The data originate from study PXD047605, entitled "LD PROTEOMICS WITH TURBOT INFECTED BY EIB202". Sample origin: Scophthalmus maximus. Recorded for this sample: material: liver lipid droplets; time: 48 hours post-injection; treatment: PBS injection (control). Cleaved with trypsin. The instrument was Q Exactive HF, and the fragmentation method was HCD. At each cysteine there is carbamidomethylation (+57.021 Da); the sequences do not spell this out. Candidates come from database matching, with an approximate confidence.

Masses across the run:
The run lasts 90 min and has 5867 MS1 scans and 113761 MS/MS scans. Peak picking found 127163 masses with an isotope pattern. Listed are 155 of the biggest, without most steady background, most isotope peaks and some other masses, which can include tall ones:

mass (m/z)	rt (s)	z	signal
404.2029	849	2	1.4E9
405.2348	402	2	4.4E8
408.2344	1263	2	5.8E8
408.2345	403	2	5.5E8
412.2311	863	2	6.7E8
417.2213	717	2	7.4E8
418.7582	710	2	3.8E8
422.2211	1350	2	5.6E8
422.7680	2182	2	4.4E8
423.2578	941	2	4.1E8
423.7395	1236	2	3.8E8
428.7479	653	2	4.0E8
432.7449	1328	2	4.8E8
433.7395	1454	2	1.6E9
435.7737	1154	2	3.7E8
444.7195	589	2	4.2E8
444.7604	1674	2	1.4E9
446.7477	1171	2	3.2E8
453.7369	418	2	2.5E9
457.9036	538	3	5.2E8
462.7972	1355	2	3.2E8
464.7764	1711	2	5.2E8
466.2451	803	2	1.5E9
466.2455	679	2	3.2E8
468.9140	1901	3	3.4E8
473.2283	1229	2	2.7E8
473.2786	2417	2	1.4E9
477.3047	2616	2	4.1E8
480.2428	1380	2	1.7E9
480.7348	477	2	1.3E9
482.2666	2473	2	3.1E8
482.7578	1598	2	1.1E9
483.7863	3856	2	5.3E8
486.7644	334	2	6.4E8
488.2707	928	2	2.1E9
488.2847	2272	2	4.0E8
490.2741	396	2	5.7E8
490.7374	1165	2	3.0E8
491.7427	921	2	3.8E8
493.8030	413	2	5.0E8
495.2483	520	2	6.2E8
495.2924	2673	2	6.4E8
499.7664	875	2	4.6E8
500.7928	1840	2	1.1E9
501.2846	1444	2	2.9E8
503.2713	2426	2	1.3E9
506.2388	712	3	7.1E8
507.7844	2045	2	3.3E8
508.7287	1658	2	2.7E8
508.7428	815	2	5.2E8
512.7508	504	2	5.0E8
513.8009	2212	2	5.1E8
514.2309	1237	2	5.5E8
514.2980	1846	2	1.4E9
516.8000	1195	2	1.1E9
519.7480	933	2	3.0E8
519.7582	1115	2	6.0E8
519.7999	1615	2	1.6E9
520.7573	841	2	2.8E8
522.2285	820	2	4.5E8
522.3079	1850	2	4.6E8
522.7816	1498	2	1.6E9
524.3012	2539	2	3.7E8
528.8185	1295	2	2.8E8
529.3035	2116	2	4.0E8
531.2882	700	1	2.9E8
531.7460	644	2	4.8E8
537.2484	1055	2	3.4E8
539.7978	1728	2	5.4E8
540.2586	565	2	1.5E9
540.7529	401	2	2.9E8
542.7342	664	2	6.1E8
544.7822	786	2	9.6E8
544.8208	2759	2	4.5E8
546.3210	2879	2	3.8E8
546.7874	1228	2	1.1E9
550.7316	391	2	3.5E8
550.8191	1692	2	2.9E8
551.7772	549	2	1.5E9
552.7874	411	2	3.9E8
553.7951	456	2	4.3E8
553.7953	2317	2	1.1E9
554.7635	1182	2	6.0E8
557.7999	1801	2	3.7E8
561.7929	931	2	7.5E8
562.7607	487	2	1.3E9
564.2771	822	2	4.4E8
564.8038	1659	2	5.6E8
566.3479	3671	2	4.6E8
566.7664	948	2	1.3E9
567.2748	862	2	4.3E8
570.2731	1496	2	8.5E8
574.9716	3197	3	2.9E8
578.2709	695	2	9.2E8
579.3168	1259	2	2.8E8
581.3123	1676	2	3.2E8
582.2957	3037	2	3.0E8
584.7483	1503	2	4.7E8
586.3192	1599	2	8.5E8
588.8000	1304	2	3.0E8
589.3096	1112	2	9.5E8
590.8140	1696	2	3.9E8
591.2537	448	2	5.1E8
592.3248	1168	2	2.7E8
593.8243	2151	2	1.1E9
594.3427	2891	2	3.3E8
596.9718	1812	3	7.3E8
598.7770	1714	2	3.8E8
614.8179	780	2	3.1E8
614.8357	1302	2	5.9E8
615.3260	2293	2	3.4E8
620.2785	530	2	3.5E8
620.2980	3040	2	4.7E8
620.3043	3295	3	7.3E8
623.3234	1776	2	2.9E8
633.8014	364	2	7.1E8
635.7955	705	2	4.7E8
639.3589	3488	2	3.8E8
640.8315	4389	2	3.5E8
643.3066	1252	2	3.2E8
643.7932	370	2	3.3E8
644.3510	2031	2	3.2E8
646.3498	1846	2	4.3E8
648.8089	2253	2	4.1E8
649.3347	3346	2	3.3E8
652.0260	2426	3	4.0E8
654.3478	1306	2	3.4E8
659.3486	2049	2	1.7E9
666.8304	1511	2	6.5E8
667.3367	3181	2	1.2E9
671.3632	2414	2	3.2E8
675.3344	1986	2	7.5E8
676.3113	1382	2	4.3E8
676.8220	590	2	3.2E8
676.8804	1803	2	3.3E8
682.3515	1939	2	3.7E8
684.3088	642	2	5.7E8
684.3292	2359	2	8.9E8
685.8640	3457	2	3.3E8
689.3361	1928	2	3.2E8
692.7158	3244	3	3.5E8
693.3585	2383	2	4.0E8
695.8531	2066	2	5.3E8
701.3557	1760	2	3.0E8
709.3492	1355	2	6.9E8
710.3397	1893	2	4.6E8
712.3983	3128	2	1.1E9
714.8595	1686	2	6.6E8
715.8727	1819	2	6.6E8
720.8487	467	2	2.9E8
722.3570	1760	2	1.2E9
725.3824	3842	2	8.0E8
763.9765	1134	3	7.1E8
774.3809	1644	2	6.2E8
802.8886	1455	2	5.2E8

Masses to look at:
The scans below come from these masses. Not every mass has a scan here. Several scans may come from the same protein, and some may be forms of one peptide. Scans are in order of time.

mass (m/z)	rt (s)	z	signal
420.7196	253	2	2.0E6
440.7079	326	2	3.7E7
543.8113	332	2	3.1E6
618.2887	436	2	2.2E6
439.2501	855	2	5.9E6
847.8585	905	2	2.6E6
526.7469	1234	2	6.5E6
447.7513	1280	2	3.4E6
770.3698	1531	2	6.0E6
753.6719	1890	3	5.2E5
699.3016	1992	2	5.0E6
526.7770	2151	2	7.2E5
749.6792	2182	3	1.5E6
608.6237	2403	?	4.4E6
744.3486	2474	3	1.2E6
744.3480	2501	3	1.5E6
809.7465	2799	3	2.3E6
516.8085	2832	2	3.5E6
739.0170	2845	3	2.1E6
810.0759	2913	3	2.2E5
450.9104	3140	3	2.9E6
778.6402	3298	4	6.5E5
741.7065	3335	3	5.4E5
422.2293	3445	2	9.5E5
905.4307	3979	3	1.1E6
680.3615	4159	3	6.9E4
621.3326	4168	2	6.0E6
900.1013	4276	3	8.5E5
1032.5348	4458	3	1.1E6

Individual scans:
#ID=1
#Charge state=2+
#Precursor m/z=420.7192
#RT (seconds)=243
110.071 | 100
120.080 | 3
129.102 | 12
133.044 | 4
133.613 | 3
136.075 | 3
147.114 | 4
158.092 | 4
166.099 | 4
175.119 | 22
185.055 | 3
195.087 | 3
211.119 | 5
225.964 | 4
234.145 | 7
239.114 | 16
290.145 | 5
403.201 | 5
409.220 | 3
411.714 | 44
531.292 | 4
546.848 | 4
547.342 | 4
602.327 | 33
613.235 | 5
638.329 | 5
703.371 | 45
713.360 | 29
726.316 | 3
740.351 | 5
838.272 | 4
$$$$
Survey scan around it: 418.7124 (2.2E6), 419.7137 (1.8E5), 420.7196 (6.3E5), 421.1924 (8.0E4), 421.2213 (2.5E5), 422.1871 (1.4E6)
Peptide: HTALQDR
Reliability: 0.98
Ions assigned: y1+ = 175.119, y2+ = 290.145, y4+ = 531.292, y5+ = 602.327, y6+ = 703.371, b2+ = 239.114, y1-NH3+ = 158.092, a2+ = 211.119, precursor-H2O++ = 411.714, imm H = 110.071

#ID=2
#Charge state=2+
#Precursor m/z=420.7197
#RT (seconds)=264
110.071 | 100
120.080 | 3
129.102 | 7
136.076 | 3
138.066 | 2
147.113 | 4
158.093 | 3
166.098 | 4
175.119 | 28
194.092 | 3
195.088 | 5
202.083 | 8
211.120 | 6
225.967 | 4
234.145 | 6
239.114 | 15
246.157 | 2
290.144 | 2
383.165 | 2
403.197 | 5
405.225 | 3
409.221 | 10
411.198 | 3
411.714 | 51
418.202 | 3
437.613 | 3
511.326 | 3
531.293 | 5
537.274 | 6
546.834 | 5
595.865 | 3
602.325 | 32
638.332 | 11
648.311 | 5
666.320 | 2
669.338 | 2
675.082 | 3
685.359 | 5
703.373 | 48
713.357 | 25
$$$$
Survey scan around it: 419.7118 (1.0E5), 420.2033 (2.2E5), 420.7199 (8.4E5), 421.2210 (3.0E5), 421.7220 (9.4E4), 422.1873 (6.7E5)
The same precursor as scan 1 and at about the same time. Shared peaks include scan 1's b2+, y1+, y2+, y4+, y5+ and y6+.
Peptide: HTALQDR
Reliability: 0.99
Ions assigned: y1+ = 175.119, y2+ = 290.144, y3+ = 418.202, y4+ = 531.293, y5+ = 602.325, y6+ = 703.373, b2+ = 239.114, b6+ = 666.320, y1-NH3+ = 158.093, y6-H2O+ = 685.359, b4-H2O+ = 405.225, b6-H2O+ = 648.311, a2+ = 211.120, precursor-H2O++ = 411.714, imm H = 110.071

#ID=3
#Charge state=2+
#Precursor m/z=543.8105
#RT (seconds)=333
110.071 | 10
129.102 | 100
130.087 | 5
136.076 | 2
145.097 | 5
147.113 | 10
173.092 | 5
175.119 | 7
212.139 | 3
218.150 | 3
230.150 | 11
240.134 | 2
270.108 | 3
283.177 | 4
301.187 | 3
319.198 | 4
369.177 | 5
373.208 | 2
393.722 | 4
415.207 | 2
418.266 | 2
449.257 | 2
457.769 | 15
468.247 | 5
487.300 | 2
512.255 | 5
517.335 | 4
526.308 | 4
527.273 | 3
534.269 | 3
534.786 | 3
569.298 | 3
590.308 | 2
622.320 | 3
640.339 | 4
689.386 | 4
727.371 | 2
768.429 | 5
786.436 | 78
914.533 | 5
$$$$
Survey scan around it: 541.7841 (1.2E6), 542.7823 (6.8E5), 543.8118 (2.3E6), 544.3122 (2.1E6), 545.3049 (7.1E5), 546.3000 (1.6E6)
Peptide: ATKPGDVVTAK
Reliability: 0.99
Ions assigned: y1+ = 147.113, y2+ = 218.150, y3+ = 319.198, y4+ = 418.266, y5+ = 517.335, y7+ = 689.386, y8+ = 786.436, y8++ = 393.722, y9+ = 914.533, y9++ = 457.769, b2+ = 173.092, b3+ = 301.187, b8+ = 768.429, y1-H2O+ = 129.102, y1-NH3+ = 130.087, y9-NH3++ = 449.257, b3-H2O+ = 283.177, a2+ = 145.097, internal-TK-H2O = 212.139, internal-TK = 230.150, internal-PGD = 270.108, internal-PGDV = 369.177, internal-PGDVV = 468.247

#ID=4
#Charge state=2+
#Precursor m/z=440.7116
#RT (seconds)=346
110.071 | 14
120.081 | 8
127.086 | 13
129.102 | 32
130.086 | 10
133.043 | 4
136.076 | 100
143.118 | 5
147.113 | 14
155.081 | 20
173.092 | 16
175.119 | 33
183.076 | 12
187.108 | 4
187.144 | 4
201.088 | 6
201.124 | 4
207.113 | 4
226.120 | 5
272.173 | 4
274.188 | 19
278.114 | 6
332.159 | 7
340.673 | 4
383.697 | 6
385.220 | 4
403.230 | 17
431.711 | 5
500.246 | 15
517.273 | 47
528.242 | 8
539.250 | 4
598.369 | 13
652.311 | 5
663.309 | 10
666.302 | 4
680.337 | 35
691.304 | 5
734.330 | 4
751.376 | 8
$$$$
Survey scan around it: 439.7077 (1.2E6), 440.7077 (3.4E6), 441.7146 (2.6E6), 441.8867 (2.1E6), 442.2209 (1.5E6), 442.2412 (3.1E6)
Peptide: EAYNEVR
Reliability: 0.99
Ions assigned: y1+ = 175.119, y2+ = 274.188, y3+ = 403.230, y4+ = 517.273, y5+ = 680.337, y5++ = 340.673, y6+ = 751.376, b2+ = 201.088, y3-H2O+ = 385.220, y4-NH3+ = 500.246, y5-NH3+ = 663.309, y5-NH3++ = 332.159, b2-H2O+ = 183.076, a2+ = 173.092, precursor-H2O++ = 431.711, internal-YN = 278.114, imm Y = 136.076

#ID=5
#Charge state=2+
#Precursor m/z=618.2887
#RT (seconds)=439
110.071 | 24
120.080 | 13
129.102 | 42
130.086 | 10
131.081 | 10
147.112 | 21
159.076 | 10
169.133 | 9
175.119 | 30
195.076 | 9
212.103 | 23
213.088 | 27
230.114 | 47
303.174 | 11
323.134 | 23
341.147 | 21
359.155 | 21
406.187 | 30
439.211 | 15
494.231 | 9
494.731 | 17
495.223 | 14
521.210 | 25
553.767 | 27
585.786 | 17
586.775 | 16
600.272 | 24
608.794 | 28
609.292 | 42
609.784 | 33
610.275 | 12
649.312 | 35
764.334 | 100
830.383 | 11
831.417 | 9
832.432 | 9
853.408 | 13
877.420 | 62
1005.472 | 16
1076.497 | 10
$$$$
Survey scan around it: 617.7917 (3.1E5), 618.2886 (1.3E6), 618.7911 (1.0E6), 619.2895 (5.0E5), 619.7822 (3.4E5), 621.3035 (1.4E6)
Peptide: [+42.0106]-STQIDKDACR
Reliability: 0.99
Ions assigned: y1+ = 175.119, y3+ = 406.187, y4+ = 521.210, y5+ = 649.312, y6+ = 764.334, y7+ = 877.420, y7++ = 439.211, y8+ = 1005.472, y9++ = 553.767, b3+ = 359.155, b7+ = 830.383, y8-H2O++ = 494.231, y8-NH3++ = 494.731, b2-H2O+ = 213.088, b3-H2O+ = 341.147, precursor-H2O++ = 609.292, precursor-NH3++ = 609.784, internal-TQ-H2O = 212.103, internal-TQ = 230.114

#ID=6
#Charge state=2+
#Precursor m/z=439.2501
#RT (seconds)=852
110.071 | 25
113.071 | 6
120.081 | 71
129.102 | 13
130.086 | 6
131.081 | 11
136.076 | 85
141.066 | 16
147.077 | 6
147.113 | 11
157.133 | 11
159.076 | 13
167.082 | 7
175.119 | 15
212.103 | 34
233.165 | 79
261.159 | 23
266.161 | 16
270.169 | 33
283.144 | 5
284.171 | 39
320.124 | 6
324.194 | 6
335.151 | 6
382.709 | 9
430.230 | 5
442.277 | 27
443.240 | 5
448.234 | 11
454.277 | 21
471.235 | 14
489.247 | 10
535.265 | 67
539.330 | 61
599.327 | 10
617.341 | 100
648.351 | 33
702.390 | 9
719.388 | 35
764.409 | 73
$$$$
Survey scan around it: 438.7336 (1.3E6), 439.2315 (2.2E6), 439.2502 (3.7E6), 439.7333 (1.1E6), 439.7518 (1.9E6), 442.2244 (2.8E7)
Peptide: IFYGIHK
Reliability: 0.99
Ions assigned: y1+ = 147.113, y2+ = 284.171, y4+ = 454.277, y5+ = 617.341, y6+ = 764.409, y6++ = 382.709, b2+ = 261.159, y1-H2O+ = 129.102, y1-NH3+ = 130.086, y2-H2O+ = 266.161, a2+ = 233.165, internal-YGIH = 471.235, imm H = 110.071, imm F = 120.081, imm Y = 136.076

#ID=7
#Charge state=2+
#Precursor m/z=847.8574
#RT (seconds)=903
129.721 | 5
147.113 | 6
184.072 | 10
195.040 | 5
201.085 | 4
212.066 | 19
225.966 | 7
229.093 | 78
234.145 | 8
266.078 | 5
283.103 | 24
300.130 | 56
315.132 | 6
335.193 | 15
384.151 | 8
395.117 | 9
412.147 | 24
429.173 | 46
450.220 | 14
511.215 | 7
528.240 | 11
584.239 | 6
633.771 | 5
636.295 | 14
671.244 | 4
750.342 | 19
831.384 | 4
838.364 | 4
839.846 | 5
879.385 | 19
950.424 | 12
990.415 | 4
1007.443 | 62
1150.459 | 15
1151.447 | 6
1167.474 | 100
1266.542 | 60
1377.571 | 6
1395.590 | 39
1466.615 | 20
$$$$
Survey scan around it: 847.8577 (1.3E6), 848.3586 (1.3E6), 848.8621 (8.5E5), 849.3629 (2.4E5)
Peptide: NNAEVCGAENWDTSK
Reliability: 0.99
Ions assigned: y1+ = 147.113, y2+ = 234.145, y3+ = 335.193, y4+ = 450.220, y5+ = 636.295, y6+ = 750.342, y7+ = 879.385, y8+ = 950.424, y9+ = 1007.443, y10+ = 1167.474, y10++ = 584.239, y11+ = 1266.542, y11++ = 633.771, y12+ = 1395.590, y13+ = 1466.615, b2+ = 229.093, b3+ = 300.130, b4+ = 429.173, b5+ = 528.240, y9-NH3+ = 990.415, y10-NH3+ = 1150.459, y12-H2O+ = 1377.571, b2-NH3+ = 212.066, b3-NH3+ = 283.103, b4-NH3+ = 412.147, b5-NH3+ = 511.215, b6-NH3+ = 671.244, internal-AE = 201.085, internal-NAE = 315.132

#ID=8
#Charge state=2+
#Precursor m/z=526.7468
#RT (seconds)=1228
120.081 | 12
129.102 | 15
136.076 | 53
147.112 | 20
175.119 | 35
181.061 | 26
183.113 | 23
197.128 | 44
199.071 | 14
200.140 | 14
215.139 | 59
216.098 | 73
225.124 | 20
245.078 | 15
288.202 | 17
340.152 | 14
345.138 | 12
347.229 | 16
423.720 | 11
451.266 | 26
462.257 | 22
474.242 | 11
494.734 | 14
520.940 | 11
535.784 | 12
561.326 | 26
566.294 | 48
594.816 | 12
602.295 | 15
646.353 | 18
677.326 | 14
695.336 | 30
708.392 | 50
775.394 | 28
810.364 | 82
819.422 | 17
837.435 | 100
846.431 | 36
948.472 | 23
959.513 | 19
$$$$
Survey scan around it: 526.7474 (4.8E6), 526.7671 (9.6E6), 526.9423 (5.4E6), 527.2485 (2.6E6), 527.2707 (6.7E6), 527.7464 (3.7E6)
Peptide: ELDEDYIR
Reliability: 0.99
Ions assigned: y1+ = 175.119, y2+ = 288.202, y3+ = 451.266, y4+ = 566.294, y5+ = 695.336, y6+ = 810.364, y5-H2O+ = 677.326, b2-H2O+ = 225.124, b3-H2O+ = 340.152, a2+ = 215.139, imm Y = 136.076
Probable co-eluting peptide: SQEFVDSIK/2 at m/z 526.77, with y1+ = 147.112, b2+ = 216.098, b3+ = 345.138, y3+ = 347.229, y4+ = 462.257, y5+ = 561.326, y6+ = 708.392, y7+ = 837.435

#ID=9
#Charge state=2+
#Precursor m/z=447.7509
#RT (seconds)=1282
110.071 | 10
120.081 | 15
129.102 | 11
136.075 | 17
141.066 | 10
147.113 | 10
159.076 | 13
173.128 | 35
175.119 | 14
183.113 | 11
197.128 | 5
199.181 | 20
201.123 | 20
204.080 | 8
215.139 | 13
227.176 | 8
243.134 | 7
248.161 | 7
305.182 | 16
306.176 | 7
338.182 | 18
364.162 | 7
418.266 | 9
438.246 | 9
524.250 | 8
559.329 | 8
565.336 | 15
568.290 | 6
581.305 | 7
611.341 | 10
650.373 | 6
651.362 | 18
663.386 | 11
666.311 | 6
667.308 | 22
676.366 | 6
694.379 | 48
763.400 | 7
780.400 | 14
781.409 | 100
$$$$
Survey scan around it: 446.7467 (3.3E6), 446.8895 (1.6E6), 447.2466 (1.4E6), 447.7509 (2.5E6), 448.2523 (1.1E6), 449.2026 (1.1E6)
Peptide: ISEFLGTK
Reliability: 0.99
Ions assigned: y1+ = 147.113, y2+ = 248.161, y3+ = 305.182, y4+ = 418.266, y5+ = 565.336, y6+ = 694.379, y7+ = 781.409, b2+ = 201.123, y1-H2O+ = 129.102, y6-H2O+ = 676.366, y7-H2O+ = 763.400, b2-H2O+ = 183.113, a2+ = 173.128, internal-GT-H2O = 141.066, internal-GT = 159.076, imm F = 120.081

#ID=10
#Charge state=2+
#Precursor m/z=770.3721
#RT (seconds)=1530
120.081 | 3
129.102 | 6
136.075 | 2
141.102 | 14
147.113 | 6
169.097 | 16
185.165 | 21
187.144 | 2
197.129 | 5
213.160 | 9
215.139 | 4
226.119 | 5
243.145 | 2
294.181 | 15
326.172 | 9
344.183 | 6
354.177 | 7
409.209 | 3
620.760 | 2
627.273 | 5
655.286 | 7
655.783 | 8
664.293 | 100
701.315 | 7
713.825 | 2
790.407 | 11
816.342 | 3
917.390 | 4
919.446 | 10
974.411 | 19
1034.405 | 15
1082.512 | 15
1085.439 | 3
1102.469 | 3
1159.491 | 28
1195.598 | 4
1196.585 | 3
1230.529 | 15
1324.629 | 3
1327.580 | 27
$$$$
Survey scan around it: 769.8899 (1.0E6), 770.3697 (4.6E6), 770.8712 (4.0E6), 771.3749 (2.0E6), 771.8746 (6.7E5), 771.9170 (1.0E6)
Peptide: IVPAGQGTDYEDFK
Reliability: 0.99
Ions assigned: y1+ = 147.113, y2+ = 294.181, y3+ = 409.209, y5+ = 701.315, y6+ = 816.342, y7+ = 917.390, y8+ = 974.411, y9+ = 1102.469, y10+ = 1159.491, y11+ = 1230.529, y12+ = 1327.580, y12++ = 664.293, y13++ = 713.825, b2+ = 213.160, y1-H2O+ = 129.102, y9-NH3+ = 1085.439, y12-H2O++ = 655.286, y12-NH3++ = 655.783, a2+ = 185.165, internal-PA-CO = 141.102, internal-PA = 169.097, internal-VP = 197.129, internal-PAG = 226.119, internal-PAGQ = 354.177, imm F = 120.081, imm Y = 136.075
Probable co-eluting peptide: ITEIYEGTSEIQR/2 at m/z 769.89, with b2+ = 215.139, b3+ = 344.183, y7+ = 790.407, y8+ = 919.446, y9+ = 1082.512, y10+ = 1195.598

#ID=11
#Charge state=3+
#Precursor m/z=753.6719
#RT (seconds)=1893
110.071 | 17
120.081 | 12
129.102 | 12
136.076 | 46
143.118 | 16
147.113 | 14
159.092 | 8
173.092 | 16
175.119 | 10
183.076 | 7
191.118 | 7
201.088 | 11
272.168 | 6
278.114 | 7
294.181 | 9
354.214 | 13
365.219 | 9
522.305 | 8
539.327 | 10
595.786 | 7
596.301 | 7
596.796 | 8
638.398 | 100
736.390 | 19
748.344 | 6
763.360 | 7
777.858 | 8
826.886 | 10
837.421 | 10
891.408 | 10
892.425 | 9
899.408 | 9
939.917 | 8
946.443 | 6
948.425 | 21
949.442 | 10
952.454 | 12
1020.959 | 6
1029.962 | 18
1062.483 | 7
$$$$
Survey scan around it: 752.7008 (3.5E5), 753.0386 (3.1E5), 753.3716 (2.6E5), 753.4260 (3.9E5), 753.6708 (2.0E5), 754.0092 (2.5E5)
Peptide: EAYNEVRDDNTDTNWAAFK
Reliability: 0.99
Ions assigned: y1+ = 147.113, y2+ = 294.181, y3+ = 365.219, y7+ = 837.421, y8+ = 952.454, y14++ = 826.886, y15++ = 891.408, y16++ = 948.425, y17++ = 1029.962, b2+ = 201.088, y1-H2O+ = 129.102, y16-NH3++ = 939.917, y17-H2O++ = 1020.959, b2-H2O+ = 183.076, a2+ = 173.092, internal-YN = 278.114, imm F = 120.081, imm Y = 136.076, imm W = 159.092

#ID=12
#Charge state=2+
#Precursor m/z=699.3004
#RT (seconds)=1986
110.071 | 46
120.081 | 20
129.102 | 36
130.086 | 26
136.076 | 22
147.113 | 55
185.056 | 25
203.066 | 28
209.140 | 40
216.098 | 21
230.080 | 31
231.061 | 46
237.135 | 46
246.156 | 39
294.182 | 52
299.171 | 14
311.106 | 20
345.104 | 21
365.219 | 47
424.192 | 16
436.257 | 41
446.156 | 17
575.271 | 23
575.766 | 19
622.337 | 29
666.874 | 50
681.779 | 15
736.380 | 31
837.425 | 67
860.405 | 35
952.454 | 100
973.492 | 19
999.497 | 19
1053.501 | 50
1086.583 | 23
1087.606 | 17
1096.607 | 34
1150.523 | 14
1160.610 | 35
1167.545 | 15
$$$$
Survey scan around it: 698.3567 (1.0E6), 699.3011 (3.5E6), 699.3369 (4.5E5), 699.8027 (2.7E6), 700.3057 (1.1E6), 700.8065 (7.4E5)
Relative to scan 11, this peptide measures about 861.41 Da lighter. Shared peaks include that scan's y1+, y2+, y3+, y7+ and y8+.
Peptide: DDNTDTNWAAFK
Reliability: 0.99
Ions assigned: y1+ = 147.113, y2+ = 294.182, y3+ = 365.219, y4+ = 436.257, y5+ = 622.337, y6+ = 736.380, y7+ = 837.425, y8+ = 952.454, y9+ = 1053.501, y10+ = 1167.545, b2+ = 231.061, b3+ = 345.104, b4+ = 446.156, y1-H2O+ = 129.102, y1-NH3+ = 130.086, y10-NH3+ = 1150.523, y10-H2O++ = 575.271, y10-NH3++ = 575.766, a2+ = 203.066, internal-NT = 216.098, internal-DN = 230.080, imm F = 120.081

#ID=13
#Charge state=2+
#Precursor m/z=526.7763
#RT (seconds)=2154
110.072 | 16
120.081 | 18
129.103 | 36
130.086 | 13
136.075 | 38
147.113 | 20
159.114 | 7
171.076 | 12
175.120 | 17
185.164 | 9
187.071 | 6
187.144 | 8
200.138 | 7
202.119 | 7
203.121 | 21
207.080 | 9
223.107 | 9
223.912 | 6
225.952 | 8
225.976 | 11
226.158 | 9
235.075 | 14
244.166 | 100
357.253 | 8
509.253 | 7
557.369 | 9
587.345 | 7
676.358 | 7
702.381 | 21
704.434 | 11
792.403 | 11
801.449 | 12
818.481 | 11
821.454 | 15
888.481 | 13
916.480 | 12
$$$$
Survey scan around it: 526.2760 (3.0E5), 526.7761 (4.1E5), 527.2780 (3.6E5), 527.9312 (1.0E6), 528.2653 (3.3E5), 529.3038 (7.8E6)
Peptide: M[+15.9949]SNFSLIPK
Reliability: 0.99
Ions assigned: y1+ = 147.113, y2+ = 244.166, y3+ = 357.253, y5+ = 557.369, y6+ = 704.434, y7+ = 818.481, b2+ = 235.075, y1-H2O+ = 129.103, y1-NH3+ = 130.086, y7-NH3+ = 801.449, y8-NH3+ = 888.481, b2-CH4SO+ = 171.076, a2+ = 207.080, imm F = 120.081

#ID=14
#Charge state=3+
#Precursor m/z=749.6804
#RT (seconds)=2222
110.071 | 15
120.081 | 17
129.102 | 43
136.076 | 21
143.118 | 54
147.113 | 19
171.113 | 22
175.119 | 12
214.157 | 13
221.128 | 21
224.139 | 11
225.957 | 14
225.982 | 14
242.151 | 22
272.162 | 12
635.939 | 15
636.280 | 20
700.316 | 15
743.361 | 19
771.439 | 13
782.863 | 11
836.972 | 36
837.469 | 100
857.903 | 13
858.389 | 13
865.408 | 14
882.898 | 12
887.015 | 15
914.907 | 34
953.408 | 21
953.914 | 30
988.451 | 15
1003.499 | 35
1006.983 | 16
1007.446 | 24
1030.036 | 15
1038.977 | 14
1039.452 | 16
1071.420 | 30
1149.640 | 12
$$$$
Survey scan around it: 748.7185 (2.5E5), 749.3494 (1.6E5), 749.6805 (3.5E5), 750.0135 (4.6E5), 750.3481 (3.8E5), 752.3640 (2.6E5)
Peptide: GITFDSGGISLKPSSSM[+15.9949]DEM[+15.9949]R
Reliability: 0.90
Ions assigned: y1+ = 175.119, y9+ = 1071.420, y12++ = 700.316, y17++ = 914.907, y18++ = 988.451, y19++ = 1038.977, b2+ = 171.113, b3+ = 272.162, a2+ = 143.118, imm F = 120.081

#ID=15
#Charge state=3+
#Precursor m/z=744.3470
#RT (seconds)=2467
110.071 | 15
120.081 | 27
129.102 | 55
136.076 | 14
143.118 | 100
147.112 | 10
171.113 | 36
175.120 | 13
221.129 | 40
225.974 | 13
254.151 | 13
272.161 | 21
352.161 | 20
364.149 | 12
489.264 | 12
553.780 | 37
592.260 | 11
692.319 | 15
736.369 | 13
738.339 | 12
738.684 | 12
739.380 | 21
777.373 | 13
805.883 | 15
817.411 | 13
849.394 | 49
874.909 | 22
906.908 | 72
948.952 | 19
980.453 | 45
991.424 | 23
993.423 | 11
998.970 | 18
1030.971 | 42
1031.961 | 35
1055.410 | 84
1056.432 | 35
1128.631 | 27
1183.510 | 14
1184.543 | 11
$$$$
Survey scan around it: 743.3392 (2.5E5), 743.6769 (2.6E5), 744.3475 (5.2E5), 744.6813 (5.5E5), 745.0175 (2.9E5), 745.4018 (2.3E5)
Relative to scan 14, the neutral mass is about 16.00 Da lighter. The peaks in common include that scan's b2+, b3+ and y1+. Moved by the same mass, divided by the ion's charge: scan 14's y9+ to 1055.410, y12++ to 692.319, y17++ to 906.908, y18++ to 980.453, y19++ to 1030.971.
Peptide: GITFDSGGISLKPSSSM[+15.9949]DEMR
Reliability: 0.60
Close rivals: GITFDSGGISLKPSSSMDEM[+15.9949]R (confidence 0.35)
Ions assigned, assuming the first: y1+ = 175.120, y9+ = 1055.410, y10+ = 1183.510, y10++ = 592.260, y12++ = 692.319, y14++ = 777.373, y15++ = 805.883, y16++ = 849.394, y17++ = 906.908, y18++ = 980.453, y19++ = 1030.971, b2+ = 171.113, b3+ = 272.161, y9-CH4SO+ = 991.424, y17-CH4SO++ = 874.909, y19-CH4SO++ = 998.970, b3-H2O+ = 254.151, a2+ = 143.118, precursor-H2O+++ = 738.339, precursor-NH3+++ = 738.684, internal-TFD = 364.149, imm F = 120.081

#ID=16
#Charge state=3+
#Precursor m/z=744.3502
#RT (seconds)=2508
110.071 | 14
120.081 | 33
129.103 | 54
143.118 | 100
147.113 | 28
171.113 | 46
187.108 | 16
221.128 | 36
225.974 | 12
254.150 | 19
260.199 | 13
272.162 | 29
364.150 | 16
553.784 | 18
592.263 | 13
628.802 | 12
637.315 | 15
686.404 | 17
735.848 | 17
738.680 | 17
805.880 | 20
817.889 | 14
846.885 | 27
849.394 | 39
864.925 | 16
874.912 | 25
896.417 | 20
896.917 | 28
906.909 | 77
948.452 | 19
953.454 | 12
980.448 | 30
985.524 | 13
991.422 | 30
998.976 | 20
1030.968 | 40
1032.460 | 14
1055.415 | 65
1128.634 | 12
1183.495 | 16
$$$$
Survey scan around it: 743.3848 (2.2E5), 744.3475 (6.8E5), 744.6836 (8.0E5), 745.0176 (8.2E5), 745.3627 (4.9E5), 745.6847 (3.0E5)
Peptide: GITFDSGGISLKPSSSM[+15.9949]DEMR
Reliability: 0.45
Close rivals: GITFDSGGISLKPSSSMDEM[+15.9949]R (confidence 0.45)
Ions assigned, assuming the first: y9+ = 1055.415, y10+ = 1183.495, y10++ = 592.263, y15++ = 805.880, y16++ = 849.394, y17++ = 906.909, y18++ = 980.448, y19++ = 1030.968, b2+ = 171.113, b3+ = 272.162, y9-CH4SO+ = 991.422, y17-CH4SO++ = 874.912, y18-CH4SO++ = 948.452, y19-CH4SO++ = 998.976, b3-H2O+ = 254.150, a2+ = 143.118, precursor-NH3+++ = 738.680, internal-TFD = 364.150, imm F = 120.081

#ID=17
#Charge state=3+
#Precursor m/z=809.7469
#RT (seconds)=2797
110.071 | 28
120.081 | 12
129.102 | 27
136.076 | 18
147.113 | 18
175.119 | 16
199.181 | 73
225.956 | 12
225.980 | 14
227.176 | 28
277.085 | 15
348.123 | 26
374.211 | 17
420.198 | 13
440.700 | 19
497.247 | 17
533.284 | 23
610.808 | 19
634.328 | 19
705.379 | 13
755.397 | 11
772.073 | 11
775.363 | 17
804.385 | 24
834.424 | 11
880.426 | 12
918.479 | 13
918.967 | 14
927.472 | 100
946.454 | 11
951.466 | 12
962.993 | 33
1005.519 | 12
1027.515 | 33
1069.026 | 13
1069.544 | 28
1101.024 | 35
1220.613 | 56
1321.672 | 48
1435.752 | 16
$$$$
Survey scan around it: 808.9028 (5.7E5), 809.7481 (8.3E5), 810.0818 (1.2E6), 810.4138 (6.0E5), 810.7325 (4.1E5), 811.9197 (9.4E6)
Peptide: LLM[+15.9949]EAPANHITPTAFANTIEEK
Reliability: 0.90
Ions assigned: y1+ = 147.113, y8+ = 951.466, y11+ = 1220.613, y11++ = 610.808, y12+ = 1321.672, y17++ = 927.472, y18++ = 962.993, y19++ = 1027.515, y20++ = 1101.024, b2+ = 227.176, b3+ = 374.211, b9++ = 497.247, y1-H2O+ = 129.102, y15-H2O++ = 834.424, y17-H2O++ = 918.479, y17-NH3++ = 918.967, y20-CH4SO++ = 1069.026, a2+ = 199.181, internal-M[+15.9949]E = 277.085, internal-M[+15.9949]EA = 348.123, internal-PANH = 420.198, internal-PANHI = 533.284, internal-PANHIT = 634.328, imm H = 110.071, imm F = 120.081

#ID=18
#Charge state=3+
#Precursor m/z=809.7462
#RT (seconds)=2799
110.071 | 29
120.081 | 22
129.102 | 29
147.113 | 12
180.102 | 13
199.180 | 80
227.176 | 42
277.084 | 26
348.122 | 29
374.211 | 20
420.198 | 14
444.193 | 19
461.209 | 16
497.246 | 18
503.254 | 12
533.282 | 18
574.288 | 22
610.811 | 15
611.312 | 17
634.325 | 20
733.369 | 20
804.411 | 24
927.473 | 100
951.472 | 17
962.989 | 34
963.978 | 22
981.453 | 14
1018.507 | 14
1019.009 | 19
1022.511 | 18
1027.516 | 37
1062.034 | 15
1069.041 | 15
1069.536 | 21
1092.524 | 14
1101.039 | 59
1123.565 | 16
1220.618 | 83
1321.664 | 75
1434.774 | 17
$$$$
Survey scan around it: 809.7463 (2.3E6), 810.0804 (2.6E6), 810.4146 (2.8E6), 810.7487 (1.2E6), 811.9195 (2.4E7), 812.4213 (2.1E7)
The same precursor as scan 17 and at about the same time. Recurring here: scan 17's y8+, y11+, y11++, y12+, y17++, y18++, y19++ and y20++.
Peptide: LLM[+15.9949]EAPANHITPTAFANTIEEK
Reliability: 0.99
Ions assigned: y1+ = 147.113, y6+ = 733.369, y7+ = 804.411, y8+ = 951.472, y9+ = 1022.511, y10+ = 1123.565, y11+ = 1220.618, y11++ = 610.811, y12+ = 1321.664, y17++ = 927.473, y18++ = 962.989, y19++ = 1027.516, y20++ = 1101.039, b2+ = 227.176, b3+ = 374.211, b4+ = 503.254, b5+ = 574.288, b9++ = 497.246, y1-H2O+ = 129.102, y19-H2O++ = 1018.507, y19-NH3++ = 1019.009, y20-NH3++ = 1092.524, a2+ = 199.180, internal-M[+15.9949]E = 277.084, internal-M[+15.9949]EA = 348.122, internal-PANH = 420.198, internal-LM[+15.9949]EA = 461.209, internal-PANHI = 533.282, imm H = 110.071, imm F = 120.081, y11++ isotope = 611.312

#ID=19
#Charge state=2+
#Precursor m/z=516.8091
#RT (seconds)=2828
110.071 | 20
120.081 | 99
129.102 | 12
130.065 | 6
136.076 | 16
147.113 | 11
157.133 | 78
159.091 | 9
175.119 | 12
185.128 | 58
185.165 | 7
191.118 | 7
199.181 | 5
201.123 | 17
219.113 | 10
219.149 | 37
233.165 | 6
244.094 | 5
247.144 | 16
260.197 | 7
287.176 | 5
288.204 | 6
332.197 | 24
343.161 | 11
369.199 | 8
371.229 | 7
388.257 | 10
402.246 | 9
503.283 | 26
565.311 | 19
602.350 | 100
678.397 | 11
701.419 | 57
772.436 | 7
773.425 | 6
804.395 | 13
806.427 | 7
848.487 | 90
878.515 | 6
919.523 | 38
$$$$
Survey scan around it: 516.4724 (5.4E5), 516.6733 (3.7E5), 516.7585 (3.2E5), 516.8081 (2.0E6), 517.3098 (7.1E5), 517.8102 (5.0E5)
Peptide: LAFVVDQLK
Reliability: 0.99
Ions assigned: y1+ = 147.113, y2+ = 260.197, y3+ = 388.257, y4+ = 503.283, y5+ = 602.350, y6+ = 701.419, y7+ = 848.487, y8+ = 919.523, b2+ = 185.128, b3+ = 332.197, b7+ = 773.425, y1-H2O+ = 129.102, y3-NH3+ = 371.229, a2+ = 157.133, internal-AF-CO = 191.118, internal-AF = 219.113, internal-FV-CO = 219.149, internal-DQ = 244.094, internal-FV = 247.144, internal-VDQ = 343.161, imm F = 120.081

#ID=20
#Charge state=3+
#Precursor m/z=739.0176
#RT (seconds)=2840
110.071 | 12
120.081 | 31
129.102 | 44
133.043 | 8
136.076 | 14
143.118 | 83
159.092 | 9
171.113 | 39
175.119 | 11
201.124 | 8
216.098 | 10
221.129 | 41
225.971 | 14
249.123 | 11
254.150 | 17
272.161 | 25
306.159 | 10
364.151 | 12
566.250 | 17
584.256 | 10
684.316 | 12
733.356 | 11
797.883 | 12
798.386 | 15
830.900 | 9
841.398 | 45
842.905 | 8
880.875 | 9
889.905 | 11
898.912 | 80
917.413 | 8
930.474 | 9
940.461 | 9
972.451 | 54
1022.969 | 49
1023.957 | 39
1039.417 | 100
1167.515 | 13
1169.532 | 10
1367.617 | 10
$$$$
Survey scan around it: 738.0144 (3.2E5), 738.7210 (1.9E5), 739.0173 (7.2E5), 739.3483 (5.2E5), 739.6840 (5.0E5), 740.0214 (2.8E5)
Compared with scan 14, the neutral mass is about 31.99 Da lighter. Recurring here: scan 14's b2+, b3+ and y1+. Moved by the same mass, divided by the ion's charge: scan 14's y9+ to 1039.417, y12++ to 684.316, y17++ to 898.912, y18++ to 972.451, y19++ to 1022.969.
Peptide: GITFDSGGISLKPSSSMDEMR
Reliability: 0.98
Ions assigned: y1+ = 175.119, y2+ = 306.159, y9+ = 1039.417, y10+ = 1167.515, y10++ = 584.256, y12++ = 684.316, y15++ = 797.883, y16++ = 841.398, y17++ = 898.912, y18++ = 972.451, y19++ = 1022.969, b2+ = 171.113, b3+ = 272.161, y17-H2O++ = 889.905, b3-H2O+ = 254.150, a2+ = 143.118, internal-IS = 201.124, internal-TF-CO = 221.129, internal-TF = 249.123, internal-TFD = 364.151, imm F = 120.081, y15++ isotope = 798.386

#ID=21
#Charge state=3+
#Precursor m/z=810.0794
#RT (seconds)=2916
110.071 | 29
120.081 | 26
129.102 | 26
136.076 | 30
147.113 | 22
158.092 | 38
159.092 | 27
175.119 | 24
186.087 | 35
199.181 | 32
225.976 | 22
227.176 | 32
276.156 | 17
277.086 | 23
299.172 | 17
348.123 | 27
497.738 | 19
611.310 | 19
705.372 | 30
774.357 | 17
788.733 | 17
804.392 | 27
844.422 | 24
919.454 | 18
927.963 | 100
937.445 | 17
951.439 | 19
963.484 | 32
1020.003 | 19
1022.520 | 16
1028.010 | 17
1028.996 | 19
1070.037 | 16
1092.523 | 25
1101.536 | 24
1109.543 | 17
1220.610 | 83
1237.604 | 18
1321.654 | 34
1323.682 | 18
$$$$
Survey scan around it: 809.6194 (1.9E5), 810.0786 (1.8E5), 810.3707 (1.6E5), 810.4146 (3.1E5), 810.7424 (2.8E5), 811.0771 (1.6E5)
Against scan 17, this peptide measures about 1.00 Da heavier. The peaks in common include that scan's b2+, y1+, y11+ and y12+. Moved by the same mass, divided by the ion's charge: that scan's b9++ to 497.738, y17++ to 927.963, y18++ to 963.484, y19++ to 1028.010, y20++ to 1101.536.
Peptide: LLM[+15.9949]EAPAN[+0.9840]HITPTAFANTIEEK
Reliability: 0.80
Ions assigned: y1+ = 147.113, y2+ = 276.156, y9+ = 1022.520, y11+ = 1220.610, y12+ = 1321.654, y17++ = 927.963, y18++ = 963.484, y19++ = 1028.010, y20++ = 1101.536, b2+ = 227.176, b9++ = 497.738, y1-H2O+ = 129.102, y17-NH3++ = 919.454, y20-H2O++ = 1092.523, a2+ = 199.181, precursor-NH3+++ = 804.392, internal-AN-CO = 158.092, internal-AN = 186.087, internal-M[+15.9949]E = 277.086, internal-M[+15.9949]EA = 348.123, imm H = 110.071, imm F = 120.081

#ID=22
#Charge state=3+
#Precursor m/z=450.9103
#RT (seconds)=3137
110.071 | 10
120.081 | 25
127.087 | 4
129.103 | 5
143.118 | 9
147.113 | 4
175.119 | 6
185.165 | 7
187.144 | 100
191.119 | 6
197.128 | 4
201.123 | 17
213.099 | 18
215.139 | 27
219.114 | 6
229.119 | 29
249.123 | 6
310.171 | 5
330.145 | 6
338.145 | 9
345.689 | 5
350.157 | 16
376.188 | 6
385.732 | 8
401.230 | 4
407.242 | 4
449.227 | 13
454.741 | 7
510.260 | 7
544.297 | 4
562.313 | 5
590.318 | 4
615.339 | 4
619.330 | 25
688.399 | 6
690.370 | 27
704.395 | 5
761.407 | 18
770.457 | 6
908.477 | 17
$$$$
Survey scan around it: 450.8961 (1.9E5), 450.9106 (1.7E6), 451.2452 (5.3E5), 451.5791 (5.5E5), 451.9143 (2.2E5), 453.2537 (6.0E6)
Peptide: TLVEFAAGLVHHG
Reliability: 0.99
Ions assigned: y2+ = 213.099, y3+ = 350.157, y4+ = 449.227, y5+ = 562.313, y6+ = 619.330, y6++ = 310.171, y7+ = 690.370, y7++ = 345.689, y8+ = 761.407, y9+ = 908.477, y9++ = 454.741, b2+ = 215.139, b5+ = 590.318, y10-H2O++ = 510.260, b2-H2O+ = 197.128, a2+ = 187.144, internal-FA-CO = 191.119, internal-VE-CO = 201.123, internal-FA = 219.114, internal-VE = 229.119, internal-VEF = 376.188, internal-GLVH = 407.242, imm H = 110.071, imm F = 120.081

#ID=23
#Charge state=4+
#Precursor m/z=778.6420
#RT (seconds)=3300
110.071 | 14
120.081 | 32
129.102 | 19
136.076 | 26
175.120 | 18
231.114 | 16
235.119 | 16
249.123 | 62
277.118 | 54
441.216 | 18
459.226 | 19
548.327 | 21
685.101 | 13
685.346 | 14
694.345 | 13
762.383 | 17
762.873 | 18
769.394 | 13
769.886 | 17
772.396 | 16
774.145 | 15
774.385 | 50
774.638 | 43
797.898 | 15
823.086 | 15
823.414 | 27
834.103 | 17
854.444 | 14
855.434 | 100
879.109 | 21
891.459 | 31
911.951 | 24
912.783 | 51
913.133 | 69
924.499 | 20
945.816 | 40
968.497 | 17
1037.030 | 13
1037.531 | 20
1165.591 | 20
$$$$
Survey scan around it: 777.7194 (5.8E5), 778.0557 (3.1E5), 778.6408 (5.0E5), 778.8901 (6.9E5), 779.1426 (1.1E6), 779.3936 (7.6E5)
Peptide: EFVTAPHWAHLDIAGVM[+15.9949]SNKDEVPYLR
Reliability: 0.99
Ions assigned: y1+ = 175.120, y4+ = 548.327, y7+ = 891.459, y13++ = 762.383, y14++ = 797.898, y15++ = 854.444, y16++ = 911.951, y17++ = 968.497, y18++ = 1037.030, y20++ = 1165.591, y21+++ = 823.086, y22+++ = 855.434, y23+++ = 879.109, y24+++ = 912.783, y25+++ = 945.816, b2+ = 277.118, b15++ = 823.414, b4-H2O+ = 459.226, a2+ = 249.123, precursor-H2O++++ = 774.145, precursor-NH3++++ = 774.385, internal-PH = 235.119, imm H = 110.071, imm F = 120.081, imm Y = 136.076, precursor-NH3++++ isotope = 774.638, y18++ isotope = 1037.531

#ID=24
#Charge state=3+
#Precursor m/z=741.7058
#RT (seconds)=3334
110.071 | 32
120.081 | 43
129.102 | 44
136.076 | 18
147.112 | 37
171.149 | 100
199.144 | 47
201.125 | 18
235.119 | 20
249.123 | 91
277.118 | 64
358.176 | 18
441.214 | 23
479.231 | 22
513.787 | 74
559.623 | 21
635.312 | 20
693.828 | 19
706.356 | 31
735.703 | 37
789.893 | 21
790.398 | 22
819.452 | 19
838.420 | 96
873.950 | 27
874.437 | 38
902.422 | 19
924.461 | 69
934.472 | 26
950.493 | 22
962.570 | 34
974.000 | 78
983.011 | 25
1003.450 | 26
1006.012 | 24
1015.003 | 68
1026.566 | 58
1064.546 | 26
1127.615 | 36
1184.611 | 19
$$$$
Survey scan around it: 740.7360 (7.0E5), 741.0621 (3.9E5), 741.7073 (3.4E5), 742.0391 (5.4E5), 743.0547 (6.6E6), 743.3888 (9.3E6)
Peptide: EFVTAPHWAHLDIAGVMSNK
Reliability: 0.99
Ions assigned: y1+ = 147.112, y4+ = 479.231, y6+ = 635.312, y7+ = 706.356, y8+ = 819.452, y9+ = 934.472, y11+ = 1184.611, y14++ = 789.893, y15++ = 838.420, y16++ = 873.950, y17++ = 924.461, y18++ = 974.000, b2+ = 277.118, y1-H2O+ = 129.102, b3-H2O+ = 358.176, b12-H2O++ = 693.828, a2+ = 249.123, precursor-H2O+++ = 735.703, internal-VT = 201.125, internal-PH = 235.119, imm H = 110.071, imm F = 120.081, y14++ isotope = 790.398

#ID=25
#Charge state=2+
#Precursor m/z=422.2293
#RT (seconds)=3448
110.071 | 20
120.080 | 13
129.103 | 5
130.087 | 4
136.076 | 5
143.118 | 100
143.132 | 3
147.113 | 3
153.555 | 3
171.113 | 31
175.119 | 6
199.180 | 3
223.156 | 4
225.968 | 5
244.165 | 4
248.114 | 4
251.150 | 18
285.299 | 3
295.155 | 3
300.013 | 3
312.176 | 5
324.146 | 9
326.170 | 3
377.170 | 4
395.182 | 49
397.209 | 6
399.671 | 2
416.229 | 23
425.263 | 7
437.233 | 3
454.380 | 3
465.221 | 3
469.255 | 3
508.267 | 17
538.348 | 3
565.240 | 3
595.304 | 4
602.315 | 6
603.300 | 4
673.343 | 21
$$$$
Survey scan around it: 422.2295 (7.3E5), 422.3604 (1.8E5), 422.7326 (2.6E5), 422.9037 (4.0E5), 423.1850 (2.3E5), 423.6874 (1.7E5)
Peptide: no peptide assigned

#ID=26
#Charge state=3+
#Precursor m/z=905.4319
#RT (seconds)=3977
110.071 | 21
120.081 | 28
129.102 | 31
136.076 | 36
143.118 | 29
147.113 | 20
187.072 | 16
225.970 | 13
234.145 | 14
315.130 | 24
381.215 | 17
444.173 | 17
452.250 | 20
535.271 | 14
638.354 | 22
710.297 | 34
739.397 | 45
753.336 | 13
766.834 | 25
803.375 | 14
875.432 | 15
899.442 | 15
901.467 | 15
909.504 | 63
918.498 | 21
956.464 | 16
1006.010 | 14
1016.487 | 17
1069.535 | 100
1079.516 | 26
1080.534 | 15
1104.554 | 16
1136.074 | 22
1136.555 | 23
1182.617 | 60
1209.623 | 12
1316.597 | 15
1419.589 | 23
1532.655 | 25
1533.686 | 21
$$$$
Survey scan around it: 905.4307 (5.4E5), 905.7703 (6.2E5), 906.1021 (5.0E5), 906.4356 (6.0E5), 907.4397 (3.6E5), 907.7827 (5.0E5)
Peptide: ADQELM[+15.9949]VYSHDNIICGITSVAFSK
Reliability: 0.99
Ions assigned: y1+ = 147.113, y2+ = 234.145, y3+ = 381.215, y4+ = 452.250, y6+ = 638.354, y7+ = 739.397, y9+ = 909.504, y10+ = 1069.535, y10++ = 535.271, y11+ = 1182.617, y17++ = 956.464, y18++ = 1006.010, y19++ = 1079.516, y20++ = 1136.074, b2+ = 187.072, b3+ = 315.130, b4+ = 444.173, b12+ = 1419.589, b12++ = 710.297, b13+ = 1532.655, b13++ = 766.834, y1-H2O+ = 129.102, precursor-H2O+++ = 899.442, imm H = 110.071, imm F = 120.081, imm Y = 136.076

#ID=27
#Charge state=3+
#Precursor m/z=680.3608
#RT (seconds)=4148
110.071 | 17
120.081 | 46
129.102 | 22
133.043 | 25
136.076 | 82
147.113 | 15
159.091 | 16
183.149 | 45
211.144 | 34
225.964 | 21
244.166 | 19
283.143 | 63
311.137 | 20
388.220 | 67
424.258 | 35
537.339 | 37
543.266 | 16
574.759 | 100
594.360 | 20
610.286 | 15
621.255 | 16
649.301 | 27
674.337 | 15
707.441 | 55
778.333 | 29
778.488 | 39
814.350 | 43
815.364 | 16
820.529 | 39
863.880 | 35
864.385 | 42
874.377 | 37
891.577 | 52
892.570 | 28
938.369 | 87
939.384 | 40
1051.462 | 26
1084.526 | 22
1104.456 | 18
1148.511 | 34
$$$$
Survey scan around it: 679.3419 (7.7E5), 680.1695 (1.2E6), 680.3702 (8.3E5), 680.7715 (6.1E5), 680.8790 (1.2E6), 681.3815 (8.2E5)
Peptide: LPVNIIGLAPLCENM[+15.9949]PSGK
Reliability: 0.99
Ions assigned: y1+ = 147.113, y4+ = 388.220, y6+ = 649.301, y7+ = 778.333, y8+ = 938.369, y9+ = 1051.462, y10+ = 1148.511, y10++ = 574.759, y11++ = 610.286, b2+ = 211.144, b4+ = 424.258, b5+ = 537.339, b7+ = 707.441, b8+ = 820.529, b9+ = 891.577, y1-H2O+ = 129.102, y8-CH4SO+ = 874.377, a2+ = 183.149, internal-PVNIIG = 594.360, imm C(cam) = 133.043

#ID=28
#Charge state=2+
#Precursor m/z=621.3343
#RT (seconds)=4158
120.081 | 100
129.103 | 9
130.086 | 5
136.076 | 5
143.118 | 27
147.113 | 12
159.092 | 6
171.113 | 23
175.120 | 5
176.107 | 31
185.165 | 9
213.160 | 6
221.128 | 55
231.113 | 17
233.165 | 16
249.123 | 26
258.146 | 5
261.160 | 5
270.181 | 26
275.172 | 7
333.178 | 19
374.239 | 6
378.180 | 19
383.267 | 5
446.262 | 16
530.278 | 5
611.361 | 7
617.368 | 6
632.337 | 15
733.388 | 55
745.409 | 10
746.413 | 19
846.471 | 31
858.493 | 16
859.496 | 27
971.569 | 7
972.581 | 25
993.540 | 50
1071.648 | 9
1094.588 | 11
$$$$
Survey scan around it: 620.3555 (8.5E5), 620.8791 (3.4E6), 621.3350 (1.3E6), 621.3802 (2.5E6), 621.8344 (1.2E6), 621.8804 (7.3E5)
Peptide: FTFITWIGEK
Reliability: 0.99
Ions assigned: y1+ = 147.113, y3+ = 333.178, y4+ = 446.262, y5+ = 632.337, y6+ = 733.388, y7+ = 846.471, y8+ = 993.540, y9+ = 1094.588, b2+ = 249.123, y1-H2O+ = 129.103, y1-NH3+ = 130.086, y2-H2O+ = 258.146, b2-H2O+ = 231.113, b3-H2O+ = 378.180, a2+ = 221.128, internal-FI-CO = 233.165, internal-FI = 261.160, imm F = 120.081, imm W = 159.092
Probable co-eluting peptide: GIVLLEELVQK/2 at m/z 620.88, with b2+ = 171.113, b3+ = 270.181, y2+ = 275.172, y3+ = 374.239, b4+ = 383.267, y6+ = 745.409, y7+ = 858.493

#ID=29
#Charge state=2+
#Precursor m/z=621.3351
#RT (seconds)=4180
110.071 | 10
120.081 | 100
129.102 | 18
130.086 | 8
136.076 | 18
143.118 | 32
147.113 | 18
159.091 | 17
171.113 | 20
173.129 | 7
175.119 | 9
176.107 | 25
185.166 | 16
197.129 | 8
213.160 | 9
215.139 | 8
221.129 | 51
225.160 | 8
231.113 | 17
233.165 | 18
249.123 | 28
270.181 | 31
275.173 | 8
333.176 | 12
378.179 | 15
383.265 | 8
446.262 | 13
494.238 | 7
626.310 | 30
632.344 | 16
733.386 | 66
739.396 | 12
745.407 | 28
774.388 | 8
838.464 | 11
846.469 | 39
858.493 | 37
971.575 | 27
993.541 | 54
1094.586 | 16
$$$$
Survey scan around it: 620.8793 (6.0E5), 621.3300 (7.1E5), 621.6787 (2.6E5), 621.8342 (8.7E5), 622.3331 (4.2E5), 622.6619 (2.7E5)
Same precursor as scan 28 and at about the same time. The peaks in common include that scan's y1+, y3+, y4+, y5+, y6+, y7+, y8+ and y9+.
Peptide: FTFITWIGEK
Reliability: 0.99
Ions assigned: y1+ = 147.113, y3+ = 333.176, y4+ = 446.262, y5+ = 632.344, y6+ = 733.386, y7+ = 846.469, y8+ = 993.541, y9+ = 1094.586, b2+ = 249.123, y1-H2O+ = 129.102, y1-NH3+ = 130.086, b2-H2O+ = 231.113, b3-H2O+ = 378.179, a2+ = 221.129, internal-IT-H2O = 197.129, internal-IT = 215.139, imm F = 120.081, imm W = 159.091
Probable co-eluting peptide: GIVLLEELVQK/2 at m/z 620.88, with b2+ = 171.113, b3+ = 270.181, y2+ = 275.173, b4+ = 383.265, y6+ = 745.407, y7+ = 858.493, y8+ = 971.575

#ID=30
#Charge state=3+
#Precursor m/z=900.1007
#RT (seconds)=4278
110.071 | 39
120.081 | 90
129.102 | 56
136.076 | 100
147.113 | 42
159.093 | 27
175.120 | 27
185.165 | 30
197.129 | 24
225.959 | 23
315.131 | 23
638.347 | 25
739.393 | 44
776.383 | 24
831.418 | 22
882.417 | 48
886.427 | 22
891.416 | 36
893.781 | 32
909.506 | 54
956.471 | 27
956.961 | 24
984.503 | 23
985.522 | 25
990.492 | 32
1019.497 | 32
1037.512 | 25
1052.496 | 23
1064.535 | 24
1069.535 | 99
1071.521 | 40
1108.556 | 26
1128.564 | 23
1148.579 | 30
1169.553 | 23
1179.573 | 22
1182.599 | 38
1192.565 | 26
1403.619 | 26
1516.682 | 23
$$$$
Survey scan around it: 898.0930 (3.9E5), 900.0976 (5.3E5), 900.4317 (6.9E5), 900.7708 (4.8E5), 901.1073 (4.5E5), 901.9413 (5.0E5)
Against scan 26, the neutral mass is about 15.99 Da lighter. Recurring here: scan 26's b3+, y1+, y6+, y7+, y9+, y10+, y11+ and y17++. Moved by the same mass, divided by the ion's charge: scan 26's b13+ to 1516.682, y19++ to 1071.521.
Peptide: ADQELMVYSHDNIICGITSVAFSK
Reliability: 0.90
Ions assigned: y1+ = 147.113, y6+ = 638.347, y7+ = 739.393, y9+ = 909.506, y10+ = 1069.535, y11+ = 1182.599, y15++ = 831.418, y17++ = 956.471, y19++ = 1071.521, y21++ = 1192.565, b3+ = 315.131, b13+ = 1516.682, y1-H2O+ = 129.102, y10-NH3+ = 1052.496, imm H = 110.071, imm F = 120.081, imm Y = 136.076

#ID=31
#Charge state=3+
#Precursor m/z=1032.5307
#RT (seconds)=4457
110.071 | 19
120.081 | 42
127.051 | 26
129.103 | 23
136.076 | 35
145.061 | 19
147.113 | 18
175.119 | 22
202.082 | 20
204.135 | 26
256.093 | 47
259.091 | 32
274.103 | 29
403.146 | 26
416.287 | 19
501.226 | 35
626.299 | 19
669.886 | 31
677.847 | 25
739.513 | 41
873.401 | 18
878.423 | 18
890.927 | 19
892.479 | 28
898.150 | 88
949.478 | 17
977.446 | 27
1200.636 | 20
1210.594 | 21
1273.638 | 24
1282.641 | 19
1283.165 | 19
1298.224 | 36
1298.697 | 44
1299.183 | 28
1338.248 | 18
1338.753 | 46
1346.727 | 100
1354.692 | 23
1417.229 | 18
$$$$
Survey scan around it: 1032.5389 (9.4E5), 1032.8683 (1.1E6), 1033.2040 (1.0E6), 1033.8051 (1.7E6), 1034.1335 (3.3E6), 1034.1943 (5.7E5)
Peptide: GSEEPPVFLELHYN[+0.9840]GSPDSTQAPLLLVGK
Reliability: 0.55
Close rivals: GSEEPPVFLELHYNGSPDSTQAPLLLVGK isolated at M+1 (confidence 0.35)
Ions assigned, assuming the first: y1+ = 147.113, y2+ = 204.135, y4+ = 416.287, y7+ = 739.513, y13+ = 1338.753, y13++ = 669.886, y18++ = 949.478, y22++ = 1200.636, y24++ = 1298.697, b2+ = 145.061, b3+ = 274.103, b4+ = 403.146, y1-H2O+ = 129.103, b2-H2O+ = 127.051, b3-H2O+ = 256.093, internal-EE = 259.091, imm H = 110.071, imm F = 120.081, imm Y = 136.076

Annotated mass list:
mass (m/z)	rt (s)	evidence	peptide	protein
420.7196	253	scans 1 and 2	HTALQDR	Sulfotransferase (A0A2U9AZ52)
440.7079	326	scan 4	EAYNEVR	cotl1
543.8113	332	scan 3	ATKPGDVVTAK	lap3
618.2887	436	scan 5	[+42.0106]-STQIDKDACR	cotl1
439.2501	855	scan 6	IFYGIHK	lap3
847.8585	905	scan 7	NNAEVCGAENWDTSK	lap3
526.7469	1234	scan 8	ELDEDYIR	cotl1
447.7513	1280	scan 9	ISEFLGTK	Sulfotransferase (A0A2U9AZ52)
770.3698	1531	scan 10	IVPAGQGTDYEDFK	cotl1
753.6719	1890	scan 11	EAYNEVRDDNTDTNWAAFK	cotl1
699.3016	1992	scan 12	DDNTDTNWAAFK	cotl1
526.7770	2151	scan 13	M[+15.9949]SNFSLIPK	Sulfotransferase (A0A2U9AZ52)
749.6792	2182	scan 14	GITFDSGGISLKPSSSM[+15.9949]DEM[+15.9949]R	lap3
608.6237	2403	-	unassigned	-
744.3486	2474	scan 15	GITFDSGGISLKPSSSM[+15.9949]DEMR (site uncertain)	lap3
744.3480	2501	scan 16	GITFDSGGISLKPSSSM[+15.9949]DEMR (site uncertain)	lap3
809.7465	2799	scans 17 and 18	LLM[+15.9949]EAPANHITPTAFANTIEEK	lap3
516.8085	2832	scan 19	LAFVVDQLK	Sulfotransferase (A0A2U9AZ52)
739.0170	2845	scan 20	GITFDSGGISLKPSSSMDEMR	lap3
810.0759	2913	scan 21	LLM[+15.9949]EAPAN[+0.9840]HITPTAFANTIEEK (uncertain)	lap3, if the peptide is right
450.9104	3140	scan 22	TLVEFAAGLVHHG	lap3
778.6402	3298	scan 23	EFVTAPHWAHLDIAGVM[+15.9949]SNKDEVPYLR	lap3
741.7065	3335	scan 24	EFVTAPHWAHLDIAGVMSNK	lap3
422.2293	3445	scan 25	unassigned	-
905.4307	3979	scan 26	ADQELM[+15.9949]VYSHDNIICGITSVAFSK	gnb1a
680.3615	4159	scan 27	LPVNIIGLAPLCENM[+15.9949]PSGK	lap3
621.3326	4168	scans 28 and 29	FTFITWIGEK	cotl1
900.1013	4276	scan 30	ADQELMVYSHDNIICGITSVAFSK	gnb1a
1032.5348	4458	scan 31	GSEEPPVFLELHYN[+0.9840]GSPDSTQAPLLLVGK (uncertain)	lap3

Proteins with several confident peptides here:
- Scans 1, 2, 9, 13 and 19: 4 peptides of Sulfotransferase (SMAX5B_011705, A0A2U9AZ52). These scans cover residues 85-93, 174-180, 200-207 and 230-238 of its 289 residues.
- Scans 3, 6, 7, 14, 15, 16, 17, 18, 20, 22, 23, 24, 27 and 31: 10 peptides of Cytosol aminopeptidase (lap3, A0A6A4T1X4). These scans cover residues 84-90, 103-117, 200-221, 254-303, 324-353, 471-497 and 507-519 of its 519 residues. Scan 21 may belong here too.
- Scans 4, 5, 8, 10, 11, 12, 28 and 29: 7 peptides of Coactosin-like protein (cotl1, A0A6A4TD70). These scans cover residues 2-30, 36-49, 76-85 and 119-126 of its 142 residues.